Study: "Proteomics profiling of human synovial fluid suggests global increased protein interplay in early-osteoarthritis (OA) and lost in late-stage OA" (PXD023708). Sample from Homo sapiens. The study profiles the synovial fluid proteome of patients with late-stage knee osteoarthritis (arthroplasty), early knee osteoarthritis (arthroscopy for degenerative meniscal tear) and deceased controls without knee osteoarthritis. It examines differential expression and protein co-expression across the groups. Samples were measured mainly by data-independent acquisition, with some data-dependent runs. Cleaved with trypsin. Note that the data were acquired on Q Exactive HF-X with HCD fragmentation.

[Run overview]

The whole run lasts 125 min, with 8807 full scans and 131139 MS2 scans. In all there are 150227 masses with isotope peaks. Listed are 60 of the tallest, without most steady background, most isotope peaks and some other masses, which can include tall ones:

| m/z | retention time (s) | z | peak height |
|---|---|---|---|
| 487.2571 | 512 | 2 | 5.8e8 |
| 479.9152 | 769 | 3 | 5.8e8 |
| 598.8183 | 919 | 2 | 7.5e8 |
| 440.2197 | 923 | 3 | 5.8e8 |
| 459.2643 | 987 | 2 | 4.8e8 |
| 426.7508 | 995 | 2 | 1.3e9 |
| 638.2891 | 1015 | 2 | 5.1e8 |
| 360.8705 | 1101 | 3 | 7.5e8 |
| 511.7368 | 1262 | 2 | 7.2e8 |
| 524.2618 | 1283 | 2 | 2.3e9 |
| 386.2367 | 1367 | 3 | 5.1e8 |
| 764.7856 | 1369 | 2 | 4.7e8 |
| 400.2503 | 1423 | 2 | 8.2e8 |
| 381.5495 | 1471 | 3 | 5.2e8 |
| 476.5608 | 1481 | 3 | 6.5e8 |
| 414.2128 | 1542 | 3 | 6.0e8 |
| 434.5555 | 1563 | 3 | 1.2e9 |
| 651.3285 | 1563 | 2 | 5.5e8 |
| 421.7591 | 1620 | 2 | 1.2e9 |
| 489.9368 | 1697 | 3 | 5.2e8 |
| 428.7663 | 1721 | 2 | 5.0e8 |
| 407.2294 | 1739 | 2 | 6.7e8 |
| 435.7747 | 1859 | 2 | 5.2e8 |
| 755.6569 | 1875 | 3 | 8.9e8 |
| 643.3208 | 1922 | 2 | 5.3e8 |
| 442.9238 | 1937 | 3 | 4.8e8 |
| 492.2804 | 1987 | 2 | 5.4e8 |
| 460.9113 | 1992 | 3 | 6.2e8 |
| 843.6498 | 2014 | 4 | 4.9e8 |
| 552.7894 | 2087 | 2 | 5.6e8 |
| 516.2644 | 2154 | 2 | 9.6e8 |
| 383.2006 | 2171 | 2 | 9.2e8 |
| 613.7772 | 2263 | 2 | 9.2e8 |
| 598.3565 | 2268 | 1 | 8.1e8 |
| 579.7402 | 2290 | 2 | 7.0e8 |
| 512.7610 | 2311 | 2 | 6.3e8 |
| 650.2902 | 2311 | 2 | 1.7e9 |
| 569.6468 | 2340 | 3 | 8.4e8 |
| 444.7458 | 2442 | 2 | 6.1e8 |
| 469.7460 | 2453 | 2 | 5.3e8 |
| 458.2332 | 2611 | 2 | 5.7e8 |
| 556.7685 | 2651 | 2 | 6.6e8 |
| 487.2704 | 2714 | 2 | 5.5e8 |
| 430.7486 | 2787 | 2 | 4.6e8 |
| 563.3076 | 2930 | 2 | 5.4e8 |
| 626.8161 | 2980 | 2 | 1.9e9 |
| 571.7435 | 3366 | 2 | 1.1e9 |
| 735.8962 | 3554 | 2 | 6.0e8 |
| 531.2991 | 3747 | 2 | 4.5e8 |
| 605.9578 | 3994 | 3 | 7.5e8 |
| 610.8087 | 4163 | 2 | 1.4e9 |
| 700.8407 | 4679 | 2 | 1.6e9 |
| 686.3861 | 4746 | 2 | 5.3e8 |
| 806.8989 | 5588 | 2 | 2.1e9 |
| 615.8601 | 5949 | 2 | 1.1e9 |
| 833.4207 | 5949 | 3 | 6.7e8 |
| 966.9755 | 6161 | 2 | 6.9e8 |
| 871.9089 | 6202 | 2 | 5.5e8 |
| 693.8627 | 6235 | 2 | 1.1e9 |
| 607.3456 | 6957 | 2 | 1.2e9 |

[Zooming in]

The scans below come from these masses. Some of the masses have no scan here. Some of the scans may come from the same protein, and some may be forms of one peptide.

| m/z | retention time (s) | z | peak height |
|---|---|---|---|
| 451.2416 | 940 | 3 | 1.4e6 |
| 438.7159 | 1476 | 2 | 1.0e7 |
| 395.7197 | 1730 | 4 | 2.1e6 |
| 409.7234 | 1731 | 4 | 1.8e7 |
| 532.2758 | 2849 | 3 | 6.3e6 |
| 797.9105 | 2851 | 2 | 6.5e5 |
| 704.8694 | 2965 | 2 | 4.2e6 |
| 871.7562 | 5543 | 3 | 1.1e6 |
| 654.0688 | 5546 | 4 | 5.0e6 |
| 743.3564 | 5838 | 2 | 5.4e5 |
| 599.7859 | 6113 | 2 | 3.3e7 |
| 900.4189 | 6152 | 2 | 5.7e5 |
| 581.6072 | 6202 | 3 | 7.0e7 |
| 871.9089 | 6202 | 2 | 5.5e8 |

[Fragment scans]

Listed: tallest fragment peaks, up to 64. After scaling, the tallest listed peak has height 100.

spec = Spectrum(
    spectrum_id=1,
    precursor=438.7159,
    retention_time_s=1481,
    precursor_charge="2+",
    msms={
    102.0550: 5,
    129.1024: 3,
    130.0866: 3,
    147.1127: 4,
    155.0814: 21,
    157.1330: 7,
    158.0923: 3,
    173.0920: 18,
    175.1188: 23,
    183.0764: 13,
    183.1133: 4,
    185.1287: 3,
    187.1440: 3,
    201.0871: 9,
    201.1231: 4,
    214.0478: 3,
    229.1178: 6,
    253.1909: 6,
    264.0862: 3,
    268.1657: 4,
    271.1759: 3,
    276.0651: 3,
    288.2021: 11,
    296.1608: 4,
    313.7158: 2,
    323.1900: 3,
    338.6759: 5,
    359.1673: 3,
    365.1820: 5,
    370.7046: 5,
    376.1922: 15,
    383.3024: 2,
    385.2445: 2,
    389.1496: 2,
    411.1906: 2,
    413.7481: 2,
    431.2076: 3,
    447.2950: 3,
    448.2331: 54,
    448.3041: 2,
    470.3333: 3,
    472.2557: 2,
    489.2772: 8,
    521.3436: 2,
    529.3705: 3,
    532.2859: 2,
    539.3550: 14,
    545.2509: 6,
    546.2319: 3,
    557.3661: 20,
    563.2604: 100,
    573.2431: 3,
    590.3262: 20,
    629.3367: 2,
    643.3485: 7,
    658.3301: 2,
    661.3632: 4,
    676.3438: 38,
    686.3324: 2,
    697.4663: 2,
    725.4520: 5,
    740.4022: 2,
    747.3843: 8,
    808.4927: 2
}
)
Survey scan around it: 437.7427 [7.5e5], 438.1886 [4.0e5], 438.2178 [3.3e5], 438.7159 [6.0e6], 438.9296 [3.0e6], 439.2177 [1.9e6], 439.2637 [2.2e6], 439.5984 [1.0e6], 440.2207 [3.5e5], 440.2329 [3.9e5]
Likeliest peptide: EALDC[+57.0215]LR
Conf.: 0.99
Labelled peaks: 102.06 a1, 157.13 internal-AL-CO, 158.09 y1-NH3, 173.09 a2, 175.12 y1, 183.08 b2-H2O, 185.13 internal-AL, 201.09 b2, 201.12 internal-LD-CO, 229.12 internal-LD, 271.18 y2-NH3, 276.07 internal-DC[+57.0215], 288.20 y2, 296.16 b3-H2O, 338.68 y5²⁺, 389.15 internal-LDC[+57.0215], 411.19 b4-H2O, 431.21 y3-NH3, 448.23 y3, 545.25 y4-H2O, 546.23 y4-NH3, 563.26 y4, 658.33 y5-H2O, 676.34 y5, 747.38 y6

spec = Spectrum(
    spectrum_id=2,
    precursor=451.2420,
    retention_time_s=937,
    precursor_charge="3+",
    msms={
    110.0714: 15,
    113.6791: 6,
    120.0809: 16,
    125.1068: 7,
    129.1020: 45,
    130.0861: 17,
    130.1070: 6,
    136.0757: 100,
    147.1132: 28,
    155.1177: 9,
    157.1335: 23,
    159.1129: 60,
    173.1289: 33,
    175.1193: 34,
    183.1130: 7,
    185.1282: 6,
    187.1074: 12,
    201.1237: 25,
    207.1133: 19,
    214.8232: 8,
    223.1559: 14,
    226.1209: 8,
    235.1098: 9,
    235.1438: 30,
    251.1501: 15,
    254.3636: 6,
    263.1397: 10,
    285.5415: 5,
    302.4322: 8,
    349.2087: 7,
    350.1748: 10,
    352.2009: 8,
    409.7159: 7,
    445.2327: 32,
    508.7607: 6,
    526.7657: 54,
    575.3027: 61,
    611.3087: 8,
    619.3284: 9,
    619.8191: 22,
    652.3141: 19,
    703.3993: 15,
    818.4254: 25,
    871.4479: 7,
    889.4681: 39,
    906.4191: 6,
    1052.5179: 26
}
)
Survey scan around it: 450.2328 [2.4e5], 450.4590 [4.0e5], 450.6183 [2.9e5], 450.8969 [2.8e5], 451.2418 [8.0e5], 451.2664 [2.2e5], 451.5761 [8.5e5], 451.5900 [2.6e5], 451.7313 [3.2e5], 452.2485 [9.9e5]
Likeliest peptide: LSVYADKPETTK
Conf.: 0.99
Labelled peaks: 129.10 y1-H2O, 130.09 y1-NH3, 130.11 y1-H2O+i, 136.08 imm(Y), 147.11 y1, 159.11 internal-SV-CO, 173.13 a2, 183.11 b2-H2O, 187.11 internal-SV, 201.12 b2, 207.11 internal-YA-CO, 235.11 internal-YA, 235.14 internal-VY-CO, 263.14 internal-VY, 349.21 y3, 352.20 y6²⁺, 409.72 y7²⁺, 445.23 y8²⁺, 526.77 y9²⁺, 575.30 y5, 611.31 y11-NH3²⁺, 619.82 y11²⁺, 703.40 y6, 818.43 y7, 871.45 y8-H2O, 889.47 y8, 1052.52 y9

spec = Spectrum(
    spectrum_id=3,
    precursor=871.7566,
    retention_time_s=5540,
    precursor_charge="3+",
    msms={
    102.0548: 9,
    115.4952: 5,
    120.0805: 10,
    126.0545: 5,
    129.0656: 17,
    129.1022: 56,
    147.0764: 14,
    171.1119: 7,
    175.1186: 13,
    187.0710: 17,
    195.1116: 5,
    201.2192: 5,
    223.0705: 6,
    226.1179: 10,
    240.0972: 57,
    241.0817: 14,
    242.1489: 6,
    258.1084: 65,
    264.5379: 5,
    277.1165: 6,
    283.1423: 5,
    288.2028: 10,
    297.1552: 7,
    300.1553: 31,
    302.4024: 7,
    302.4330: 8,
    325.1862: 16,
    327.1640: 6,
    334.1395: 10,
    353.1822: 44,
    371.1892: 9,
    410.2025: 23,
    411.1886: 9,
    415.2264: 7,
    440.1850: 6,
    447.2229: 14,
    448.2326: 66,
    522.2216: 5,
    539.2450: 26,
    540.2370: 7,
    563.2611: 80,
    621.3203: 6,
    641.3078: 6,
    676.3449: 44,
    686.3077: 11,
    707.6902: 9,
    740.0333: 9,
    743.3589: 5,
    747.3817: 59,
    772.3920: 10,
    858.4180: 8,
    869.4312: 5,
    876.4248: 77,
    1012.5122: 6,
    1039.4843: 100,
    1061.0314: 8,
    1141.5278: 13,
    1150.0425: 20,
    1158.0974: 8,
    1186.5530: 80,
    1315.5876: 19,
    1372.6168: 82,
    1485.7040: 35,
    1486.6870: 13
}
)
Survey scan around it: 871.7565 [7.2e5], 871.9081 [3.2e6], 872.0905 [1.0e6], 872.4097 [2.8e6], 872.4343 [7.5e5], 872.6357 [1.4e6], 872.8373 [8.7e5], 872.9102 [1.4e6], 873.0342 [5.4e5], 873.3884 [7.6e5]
Compared with scan 1, this peptide measures about 1736.83 Da heavier. The peaks in common include scan 1's y1, y2, y3, y4, y5 and y6.
Likeliest peptide: ADKPETTKEQLGEFYEALDC[+57.0215]LR
Conf.: 0.99
Labelled peaks: 102.05 imm(E), 120.08 imm(F), 171.11 internal-LG, 175.12 y1, 187.07 b2, 240.10 internal-EQ-H2O, 242.15 internal-QL, 258.11 internal-EQ, 277.12 internal-EF, 288.20 y2, 297.16 b3-H2O, 300.16 internal-LGE, 334.14 internal-GEF, 353.18 internal-EQL-H2O, 371.19 internal-EQL, 447.22 internal-LGEF, 448.23 y3, 563.26 y4, 621.32 b11²⁺, 676.34 y5, 743.36 b7, 747.38 y6, 858.42 y7-H2O, 876.42 y7, 1039.48 y8, 1141.53 y19-NH3²⁺, 1150.04 y19²⁺, 1186.55 y9, 1315.59 y10, 1372.62 y11, 1485.70 y12

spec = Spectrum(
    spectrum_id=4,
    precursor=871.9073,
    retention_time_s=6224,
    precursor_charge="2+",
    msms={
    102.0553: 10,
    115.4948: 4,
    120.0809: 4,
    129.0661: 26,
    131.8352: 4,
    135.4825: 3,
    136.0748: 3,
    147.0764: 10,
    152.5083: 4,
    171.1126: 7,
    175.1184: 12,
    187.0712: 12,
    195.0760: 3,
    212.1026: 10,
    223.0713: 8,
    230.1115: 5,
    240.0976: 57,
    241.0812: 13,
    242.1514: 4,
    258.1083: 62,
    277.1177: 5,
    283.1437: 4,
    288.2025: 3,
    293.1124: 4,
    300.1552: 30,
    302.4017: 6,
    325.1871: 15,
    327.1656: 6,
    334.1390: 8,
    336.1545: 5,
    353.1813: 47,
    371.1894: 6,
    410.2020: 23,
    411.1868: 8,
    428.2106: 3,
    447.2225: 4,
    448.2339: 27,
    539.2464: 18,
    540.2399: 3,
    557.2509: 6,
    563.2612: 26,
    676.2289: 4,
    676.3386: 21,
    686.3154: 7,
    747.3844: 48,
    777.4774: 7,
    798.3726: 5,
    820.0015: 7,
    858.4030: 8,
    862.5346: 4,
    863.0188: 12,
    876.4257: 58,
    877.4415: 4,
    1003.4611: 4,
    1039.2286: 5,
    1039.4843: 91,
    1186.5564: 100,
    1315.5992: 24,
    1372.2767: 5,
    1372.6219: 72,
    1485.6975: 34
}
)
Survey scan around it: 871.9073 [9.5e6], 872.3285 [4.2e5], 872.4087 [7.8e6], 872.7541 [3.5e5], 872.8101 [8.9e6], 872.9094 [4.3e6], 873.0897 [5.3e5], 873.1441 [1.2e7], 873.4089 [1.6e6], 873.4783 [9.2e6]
Relative to scan 1, the neutral mass is about 866.38 Da heavier. Shared peaks include that scan's y1, y2, y3, y4, y5 and y6.
Likeliest peptide: EQLGEFYEALDC[+57.0215]LR
Conf.: 0.99
Labelled peaks: 102.06 a1, 120.08 imm(F), 136.07 imm(Y), 171.11 internal-LG, 175.12 y1, 187.07 internal-GE, 230.11 a2, 240.10 b2-H2O, 241.08 b2-NH3, 242.15 internal-QL, 258.11 b2, 277.12 internal-EF, 288.20 y2, 293.11 internal-YE, 300.16 internal-LGE, 334.14 internal-GEF, 353.18 b3-H2O, 371.19 b3, 410.20 b4-H2O, 411.19 b4-NH3, 428.21 b4, 447.22 internal-LGEF, 448.23 y3, 539.25 b5-H2O, 557.25 b5, 563.26 y4, 676.34 y5, 686.32 b6-H2O, 747.38 y6, 798.37 y13-H2O²⁺, 858.40 y7-H2O, 876.43 y7, 1039.48 y8, 1186.56 y9, 1315.60 y10, 1372.62 y11, 1485.70 y12

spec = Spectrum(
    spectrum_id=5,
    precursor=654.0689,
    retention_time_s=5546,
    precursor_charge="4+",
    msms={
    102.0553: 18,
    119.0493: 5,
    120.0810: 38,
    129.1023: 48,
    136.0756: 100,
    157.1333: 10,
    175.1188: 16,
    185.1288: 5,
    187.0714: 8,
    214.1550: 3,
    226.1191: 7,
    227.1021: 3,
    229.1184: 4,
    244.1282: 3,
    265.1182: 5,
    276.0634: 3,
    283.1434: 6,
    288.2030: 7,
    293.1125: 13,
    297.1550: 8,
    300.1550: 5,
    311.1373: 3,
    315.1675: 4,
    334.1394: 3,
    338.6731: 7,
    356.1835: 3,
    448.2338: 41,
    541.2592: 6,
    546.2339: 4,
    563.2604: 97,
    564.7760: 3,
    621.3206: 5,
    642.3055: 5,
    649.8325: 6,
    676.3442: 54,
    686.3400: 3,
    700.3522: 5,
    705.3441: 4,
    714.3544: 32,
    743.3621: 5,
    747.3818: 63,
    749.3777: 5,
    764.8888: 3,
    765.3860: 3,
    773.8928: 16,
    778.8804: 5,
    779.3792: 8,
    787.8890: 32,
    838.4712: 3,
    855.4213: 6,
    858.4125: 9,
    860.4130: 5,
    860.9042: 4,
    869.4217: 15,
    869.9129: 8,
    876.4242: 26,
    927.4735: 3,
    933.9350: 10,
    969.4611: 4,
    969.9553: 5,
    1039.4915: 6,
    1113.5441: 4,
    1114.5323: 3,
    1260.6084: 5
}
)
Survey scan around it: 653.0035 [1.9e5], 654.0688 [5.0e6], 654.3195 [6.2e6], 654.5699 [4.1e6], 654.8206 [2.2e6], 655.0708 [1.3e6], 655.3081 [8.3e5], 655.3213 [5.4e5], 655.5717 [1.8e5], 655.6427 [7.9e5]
Same neutral mass as scan 3, in a different charge state and at about the same time. Shared peaks include scan 3's y1, y2, y3, y4, y5, y6, y7 and y8.
Likeliest peptide: ADKPETTKEQLGEFYEALDC[+57.0215]LR
Conf.: 0.99
Labelled peaks: 102.06 imm(E), 120.08 imm(F), 136.08 imm(Y), 157.13 internal-AL-CO, 175.12 y1, 185.13 internal-AL, 187.07 b2, 227.10 internal-PE, 229.12 internal-LD, 244.13 internal-DK, 265.12 internal-YE-CO, 276.06 internal-DC[+57.0215], 283.14 internal-FY-CO, 288.20 y2, 293.11 internal-YE, 297.16 b3-H2O, 300.16 internal-LGE, 311.14 internal-FY, 315.17 b3, 334.14 internal-GEF, 338.67 y5²⁺, 448.23 y3, 541.26 b5, 546.23 y4-NH3, 563.26 y4, 564.78 b10²⁺, 621.32 b11²⁺, 642.31 b6, 649.83 b12²⁺, 676.34 y5, 686.34 internal-PETTKE, 705.34 b13-H2O²⁺, 714.35 b13²⁺, 743.36 b7, 747.38 y6, 778.88 b14-H2O²⁺, 779.38 b14-NH3²⁺, 787.89 b14²⁺, 858.41 y7-H2O, 860.41 b15-H2O²⁺, 860.90 b15-NH3²⁺, 869.42 b15²⁺, 876.42 y7, 933.94 b16²⁺, 969.46 b17²⁺, 969.96 b17²⁺+i, 1039.49 y8

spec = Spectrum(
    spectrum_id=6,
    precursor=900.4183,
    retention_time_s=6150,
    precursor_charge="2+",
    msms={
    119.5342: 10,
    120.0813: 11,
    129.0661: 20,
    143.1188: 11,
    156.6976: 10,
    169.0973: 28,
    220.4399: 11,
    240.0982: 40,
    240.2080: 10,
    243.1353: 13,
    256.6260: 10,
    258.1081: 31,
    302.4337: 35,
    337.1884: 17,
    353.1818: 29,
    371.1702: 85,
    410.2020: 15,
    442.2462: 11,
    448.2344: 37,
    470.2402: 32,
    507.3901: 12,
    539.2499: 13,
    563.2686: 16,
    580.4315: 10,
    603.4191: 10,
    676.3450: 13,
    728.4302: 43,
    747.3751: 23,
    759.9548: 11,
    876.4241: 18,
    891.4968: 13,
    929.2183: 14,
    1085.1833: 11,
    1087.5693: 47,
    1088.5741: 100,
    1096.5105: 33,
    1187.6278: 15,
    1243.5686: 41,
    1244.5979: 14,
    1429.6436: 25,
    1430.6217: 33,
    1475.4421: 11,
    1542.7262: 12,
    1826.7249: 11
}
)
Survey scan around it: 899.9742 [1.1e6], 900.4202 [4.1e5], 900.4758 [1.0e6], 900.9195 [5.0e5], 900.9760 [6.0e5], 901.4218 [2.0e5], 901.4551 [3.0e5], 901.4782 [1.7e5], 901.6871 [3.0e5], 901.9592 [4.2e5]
Likeliest peptide: unidentified

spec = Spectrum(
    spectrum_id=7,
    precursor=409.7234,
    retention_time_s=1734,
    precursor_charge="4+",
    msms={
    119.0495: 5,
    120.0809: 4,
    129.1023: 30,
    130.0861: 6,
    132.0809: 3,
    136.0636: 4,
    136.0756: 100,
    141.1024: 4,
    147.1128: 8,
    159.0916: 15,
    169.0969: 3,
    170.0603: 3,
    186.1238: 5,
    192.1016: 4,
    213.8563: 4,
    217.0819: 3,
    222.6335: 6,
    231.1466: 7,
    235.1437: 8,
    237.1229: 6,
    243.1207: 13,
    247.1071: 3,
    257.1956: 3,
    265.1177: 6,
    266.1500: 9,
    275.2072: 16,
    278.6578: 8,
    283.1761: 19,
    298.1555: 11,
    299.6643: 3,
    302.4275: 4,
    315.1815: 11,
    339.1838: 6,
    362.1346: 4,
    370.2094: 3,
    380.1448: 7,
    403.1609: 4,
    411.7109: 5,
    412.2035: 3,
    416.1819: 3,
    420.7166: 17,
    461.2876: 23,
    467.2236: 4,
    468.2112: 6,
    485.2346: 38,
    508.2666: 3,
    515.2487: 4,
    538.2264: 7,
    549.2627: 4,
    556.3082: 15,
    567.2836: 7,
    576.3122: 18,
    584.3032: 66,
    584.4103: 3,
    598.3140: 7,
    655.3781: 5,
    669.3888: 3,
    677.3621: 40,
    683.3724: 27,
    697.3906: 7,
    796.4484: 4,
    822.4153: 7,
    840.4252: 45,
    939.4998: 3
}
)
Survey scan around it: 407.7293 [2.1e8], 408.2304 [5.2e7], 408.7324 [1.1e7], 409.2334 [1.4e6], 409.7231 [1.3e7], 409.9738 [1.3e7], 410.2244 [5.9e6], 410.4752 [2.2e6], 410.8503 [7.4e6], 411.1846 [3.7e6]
Likeliest peptide: IPK[+57.0215]SDVVYTDWKK
Conf.: 0.55
Alternatives: [+57.0215]-IPKSDVVYTDWKK (confidence 0.15)
The peaks do not settle the modification site.
Labelled peaks for the first candidate: 129.10 y1-H2O, 130.09 y1-NH3, 136.08 imm(Y), 147.11 y1, 159.09 imm(W), 217.08 internal-TD, 222.63 y3-NH3²⁺, 231.15 y3²⁺, 237.12 internal-YT-CO, 247.11 internal-YT-H2O, 257.20 y2-H2O, 265.12 internal-YT, 275.21 y2, 283.18 internal-PK[+57.0215], 299.66 b5²⁺, 315.18 internal-WK, 339.18 y5²⁺, 362.13 internal-YTD-H2O, 370.21 internal-PK[+57.0215]S, 380.14 internal-YTD, 403.16 internal-TDW, 411.71 y6-H2O²⁺, 412.20 y6-NH3²⁺, 420.72 y6²⁺, 461.29 y3, 485.23 internal-PK[+57.0215]SD, 508.27 y12³⁺, 576.31 y4, 584.30 internal-PK[+57.0215]SDV, 598.31 b5, 669.39 a6, 677.36 y5, 683.37 internal-PK[+57.0215]SDVV, 697.39 b6, 796.45 b7, 822.42 y6-H2O, 840.43 y6, 939.50 y7

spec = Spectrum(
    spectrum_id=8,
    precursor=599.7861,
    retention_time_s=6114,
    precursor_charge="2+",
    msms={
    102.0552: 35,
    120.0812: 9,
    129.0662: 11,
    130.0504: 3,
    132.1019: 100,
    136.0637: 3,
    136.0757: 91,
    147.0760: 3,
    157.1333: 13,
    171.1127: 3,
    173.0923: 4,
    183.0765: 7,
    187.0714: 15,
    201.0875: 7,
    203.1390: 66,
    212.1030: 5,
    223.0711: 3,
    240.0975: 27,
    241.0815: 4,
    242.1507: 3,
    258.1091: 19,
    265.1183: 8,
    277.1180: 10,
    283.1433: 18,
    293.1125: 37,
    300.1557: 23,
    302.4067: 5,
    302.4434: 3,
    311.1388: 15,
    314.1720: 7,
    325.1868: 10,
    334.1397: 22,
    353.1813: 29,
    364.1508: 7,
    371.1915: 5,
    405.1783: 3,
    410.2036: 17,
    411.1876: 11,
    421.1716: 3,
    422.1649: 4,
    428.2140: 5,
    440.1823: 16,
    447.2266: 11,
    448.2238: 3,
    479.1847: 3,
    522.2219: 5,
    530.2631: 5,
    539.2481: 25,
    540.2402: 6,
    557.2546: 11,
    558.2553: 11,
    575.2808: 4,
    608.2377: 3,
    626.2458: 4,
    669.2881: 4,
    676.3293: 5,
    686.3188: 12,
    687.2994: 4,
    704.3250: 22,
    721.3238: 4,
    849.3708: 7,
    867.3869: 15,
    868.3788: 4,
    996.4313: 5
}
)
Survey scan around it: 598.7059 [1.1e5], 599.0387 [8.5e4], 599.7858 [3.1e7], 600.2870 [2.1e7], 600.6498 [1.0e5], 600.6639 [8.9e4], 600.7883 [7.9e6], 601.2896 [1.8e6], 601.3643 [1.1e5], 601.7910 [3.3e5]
Relative to scan 4, this peptide measures about 544.24 Da lighter. Shared peaks include that scan's b2, b3, b4 and b5. Shifted by that mass: scan 4's y6 to 203.14 (y2 here).
Likeliest peptide: EQLGEFYEAL
Conf.: 0.99
Labelled peaks: 102.06 a1, 120.08 imm(F), 132.10 y1, 136.08 imm(Y), 171.11 internal-LG, 173.09 internal-EA-CO, 183.08 internal-EA-H2O, 187.07 internal-GE, 201.09 internal-EA, 203.14 y2, 240.10 b2-H2O, 241.08 b2-NH3, 242.15 internal-QL, 258.11 b2, 265.12 internal-YE-CO, 277.12 internal-EF, 283.14 internal-FY-CO, 293.11 internal-YE, 300.16 internal-LGE, 311.14 internal-FY, 314.17 y3-H2O, 334.14 internal-GEF, 353.18 b3-H2O, 364.15 internal-YEA, 371.19 b3, 410.20 b4-H2O, 411.19 b4-NH3, 428.21 b4, 440.18 internal-EFY, 447.23 internal-LGEF, 539.25 b5-H2O, 557.25 b5, 676.33 a6, 686.32 b6-H2O, 687.30 b6-NH3, 704.33 b6, 849.37 b7-H2O, 867.39 b7, 996.43 b8

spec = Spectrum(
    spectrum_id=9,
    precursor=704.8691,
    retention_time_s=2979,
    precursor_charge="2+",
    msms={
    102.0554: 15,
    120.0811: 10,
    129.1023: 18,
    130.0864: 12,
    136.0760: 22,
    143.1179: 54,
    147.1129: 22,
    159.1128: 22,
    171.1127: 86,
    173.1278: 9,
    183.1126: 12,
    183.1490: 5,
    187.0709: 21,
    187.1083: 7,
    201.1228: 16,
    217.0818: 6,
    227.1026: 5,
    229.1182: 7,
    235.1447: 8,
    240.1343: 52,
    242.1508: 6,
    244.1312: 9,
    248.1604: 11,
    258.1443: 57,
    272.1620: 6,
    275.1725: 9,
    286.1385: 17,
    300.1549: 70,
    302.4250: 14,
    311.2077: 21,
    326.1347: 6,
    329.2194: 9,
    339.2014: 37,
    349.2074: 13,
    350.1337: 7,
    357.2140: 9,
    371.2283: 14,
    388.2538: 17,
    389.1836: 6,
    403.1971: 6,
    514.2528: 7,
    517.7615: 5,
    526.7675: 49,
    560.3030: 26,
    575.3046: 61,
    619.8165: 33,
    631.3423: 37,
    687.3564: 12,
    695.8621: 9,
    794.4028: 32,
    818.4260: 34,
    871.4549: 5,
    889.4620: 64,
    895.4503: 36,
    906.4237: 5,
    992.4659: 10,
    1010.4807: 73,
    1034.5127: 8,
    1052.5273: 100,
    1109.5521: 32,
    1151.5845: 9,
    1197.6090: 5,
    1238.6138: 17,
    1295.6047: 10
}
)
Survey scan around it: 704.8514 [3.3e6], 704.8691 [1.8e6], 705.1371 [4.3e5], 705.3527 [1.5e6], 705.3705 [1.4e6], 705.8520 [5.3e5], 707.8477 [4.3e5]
Against scan 2, the neutral mass is about 57.02 Da heavier. The peaks in common include that scan's y1, y3, y5, y7, y8, y9, y9²⁺ and y11²⁺. Shifted by that mass: scan 2's b2 to 258.14 (b3 here).
Likeliest peptide: GLSVYADKPETTK
Conf.: 0.99
Labelled peaks: 102.06 imm(E), 129.10 y1-H2O, 130.09 y1-NH3, 136.08 imm(Y), 143.12 a2, 147.11 y1, 159.11 internal-SV-CO, 171.11 b2, 173.13 internal-LS-CO, 183.11 internal-LS-H2O, 187.07 internal-AD, 187.11 internal-SV, 201.12 internal-LS, 227.10 internal-PE, 240.13 b3-H2O, 244.13 internal-DK, 248.16 y2, 258.14 b3, 329.22 a4, 339.20 b4-H2O, 349.21 y3, 350.13 internal-YAD, 357.21 b4, 517.76 y9-H2O²⁺, 526.77 y9²⁺, 575.30 y5, 619.82 y11²⁺, 695.86 prec-H2O²⁺, 818.43 y7, 871.45 y8-H2O, 889.46 y8, 1034.51 y9-H2O, 1052.53 y9, 1151.58 y10, 1238.61 y11

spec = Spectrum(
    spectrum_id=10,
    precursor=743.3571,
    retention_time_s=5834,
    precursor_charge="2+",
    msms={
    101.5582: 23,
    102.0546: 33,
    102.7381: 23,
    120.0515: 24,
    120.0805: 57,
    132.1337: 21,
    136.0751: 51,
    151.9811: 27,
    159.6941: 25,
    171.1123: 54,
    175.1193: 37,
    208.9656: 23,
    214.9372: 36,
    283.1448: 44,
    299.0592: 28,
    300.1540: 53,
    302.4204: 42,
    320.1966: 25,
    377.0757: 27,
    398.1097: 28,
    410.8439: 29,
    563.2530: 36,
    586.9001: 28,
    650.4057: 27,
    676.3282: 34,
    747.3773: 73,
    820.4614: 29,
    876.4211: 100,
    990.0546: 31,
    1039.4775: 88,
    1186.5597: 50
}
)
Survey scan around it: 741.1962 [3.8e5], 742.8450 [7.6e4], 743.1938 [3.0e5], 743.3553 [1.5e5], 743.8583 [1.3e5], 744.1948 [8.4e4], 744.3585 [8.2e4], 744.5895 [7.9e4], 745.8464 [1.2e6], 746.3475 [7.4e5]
Against scan 4, the neutral mass is about 257.10 Da lighter. The peaks in common include scan 4's y1, y4, y6, y7, y8 and y9. Moved by the same mass: scan 4's b4 to 171.11 (b2 here), b5 to 300.15 (b3 here).
Likeliest peptide: LGEFYEALDC[+57.0215]LR
Conf.: 0.99
Labelled peaks: 102.05 imm(E), 120.08 imm(F), 136.08 imm(Y), 171.11 b2, 175.12 y1, 300.15 b3, 563.25 y4, 747.38 y6, 876.42 y7, 1039.48 y8, 1186.56 y9

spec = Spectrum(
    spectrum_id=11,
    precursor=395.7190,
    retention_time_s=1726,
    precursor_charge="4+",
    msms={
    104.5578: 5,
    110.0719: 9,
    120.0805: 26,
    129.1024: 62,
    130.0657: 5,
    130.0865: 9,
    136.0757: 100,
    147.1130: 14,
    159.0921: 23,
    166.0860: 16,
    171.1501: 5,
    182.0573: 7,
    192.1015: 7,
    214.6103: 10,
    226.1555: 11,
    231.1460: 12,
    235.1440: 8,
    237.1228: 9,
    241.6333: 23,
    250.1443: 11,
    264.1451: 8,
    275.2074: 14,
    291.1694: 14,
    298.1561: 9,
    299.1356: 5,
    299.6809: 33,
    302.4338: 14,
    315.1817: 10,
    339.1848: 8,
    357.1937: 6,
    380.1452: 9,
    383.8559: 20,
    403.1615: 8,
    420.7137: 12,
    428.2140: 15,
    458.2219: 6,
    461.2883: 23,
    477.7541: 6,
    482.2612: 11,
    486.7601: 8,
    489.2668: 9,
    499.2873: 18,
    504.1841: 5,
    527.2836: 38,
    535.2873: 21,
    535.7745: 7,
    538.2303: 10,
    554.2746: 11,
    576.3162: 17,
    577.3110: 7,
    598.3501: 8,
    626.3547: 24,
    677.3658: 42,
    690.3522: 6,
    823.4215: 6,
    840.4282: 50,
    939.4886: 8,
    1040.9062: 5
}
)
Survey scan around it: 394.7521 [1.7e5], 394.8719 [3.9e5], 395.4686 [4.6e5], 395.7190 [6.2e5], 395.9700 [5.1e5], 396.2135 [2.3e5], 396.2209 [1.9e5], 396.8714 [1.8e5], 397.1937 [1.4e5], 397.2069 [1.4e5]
Likeliest peptide: IPKSDVVYTDWKK picked at isotope +1
Conf.: 0.99
Labelled peaks: 129.10 y1-H2O, 130.09 y1-NH3, 136.08 imm(Y), 147.11 y1, 159.09 imm(W), 231.15 y3²⁺, 275.21 y2, 339.18 y5²⁺, 380.15 internal-YTD, 403.16 internal-TDW, 420.71 y6²⁺, 428.21 internal-PKSD, 461.29 y3, 489.27 y12³⁺, 527.28 internal-PKSDV, 576.32 y4, 626.35 internal-PKSDVV, 677.37 y5, 840.43 y6, 939.49 y7

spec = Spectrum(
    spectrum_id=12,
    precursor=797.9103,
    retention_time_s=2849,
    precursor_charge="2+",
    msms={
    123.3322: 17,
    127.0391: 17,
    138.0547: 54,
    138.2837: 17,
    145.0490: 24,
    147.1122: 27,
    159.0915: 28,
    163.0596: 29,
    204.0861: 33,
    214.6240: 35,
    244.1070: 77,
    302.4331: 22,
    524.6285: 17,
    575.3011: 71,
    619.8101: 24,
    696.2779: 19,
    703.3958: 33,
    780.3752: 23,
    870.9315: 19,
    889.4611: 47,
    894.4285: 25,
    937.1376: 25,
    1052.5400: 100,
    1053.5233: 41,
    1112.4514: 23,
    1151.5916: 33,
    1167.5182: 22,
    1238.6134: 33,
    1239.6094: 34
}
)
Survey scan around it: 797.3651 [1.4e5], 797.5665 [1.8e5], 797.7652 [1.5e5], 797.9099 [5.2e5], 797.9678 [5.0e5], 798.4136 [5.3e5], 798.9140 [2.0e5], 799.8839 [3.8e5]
Against scan 9, this peptide measures about 186.08 Da heavier. Shared peaks include scan 9's y1, y5, y8, y10, y11 and y11²⁺.
Likeliest peptide: WGLSVYADKPETTK
Conf.: 0.99
Labelled peaks: 147.11 y1, 159.09 imm(W), 244.11 b2, 575.30 y5, 619.81 y11²⁺, 703.40 y6, 889.46 y8, 1151.59 y10, 1238.61 y11, 1239.61 y11+i

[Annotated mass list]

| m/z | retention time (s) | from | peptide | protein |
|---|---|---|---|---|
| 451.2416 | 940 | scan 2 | LSVYADKPETTK | ORM1 |
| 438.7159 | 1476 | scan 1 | EALDC[+57.0215]LR | ORM1 |
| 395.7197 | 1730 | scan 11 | IPKSDVVYTDWKK picked at isotope +1 | ORM1 |
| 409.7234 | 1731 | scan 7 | IPK[+57.0215]SDVVYTDWKK (uncertain) | ORM1, if the peptide is right |
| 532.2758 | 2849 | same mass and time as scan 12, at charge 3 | WGLSVYADKPETTK | ORM1 |
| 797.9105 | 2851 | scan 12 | WGLSVYADKPETTK | ORM1 |
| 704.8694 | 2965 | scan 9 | GLSVYADKPETTK | ORM1 |
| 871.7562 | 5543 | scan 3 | ADKPETTKEQLGEFYEALDC[+57.0215]LR | ORM1 |
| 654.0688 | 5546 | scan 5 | ADKPETTKEQLGEFYEALDC[+57.0215]LR | ORM1 |
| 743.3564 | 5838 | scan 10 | LGEFYEALDC[+57.0215]LR | ORM1 |
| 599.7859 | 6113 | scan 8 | EQLGEFYEAL | ORM1 (or a close relative) |
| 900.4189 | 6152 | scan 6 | not assigned | - |
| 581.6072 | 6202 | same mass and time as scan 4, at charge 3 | EQLGEFYEALDC[+57.0215]LR | ORM1 |
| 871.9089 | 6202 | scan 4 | EQLGEFYEALDC[+57.0215]LR | ORM1 |

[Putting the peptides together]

- Scans 1, 2, 3, 4, 5, 8, 9, 10, 11 and 12: 9 peptides of Alpha-1-acid glycoprotein 1 (ORM1, P02763). These scans cover residues 140-180 of its 201 residues. 1 of the peptides could also come from a close relative. Scan 7 may belong here too.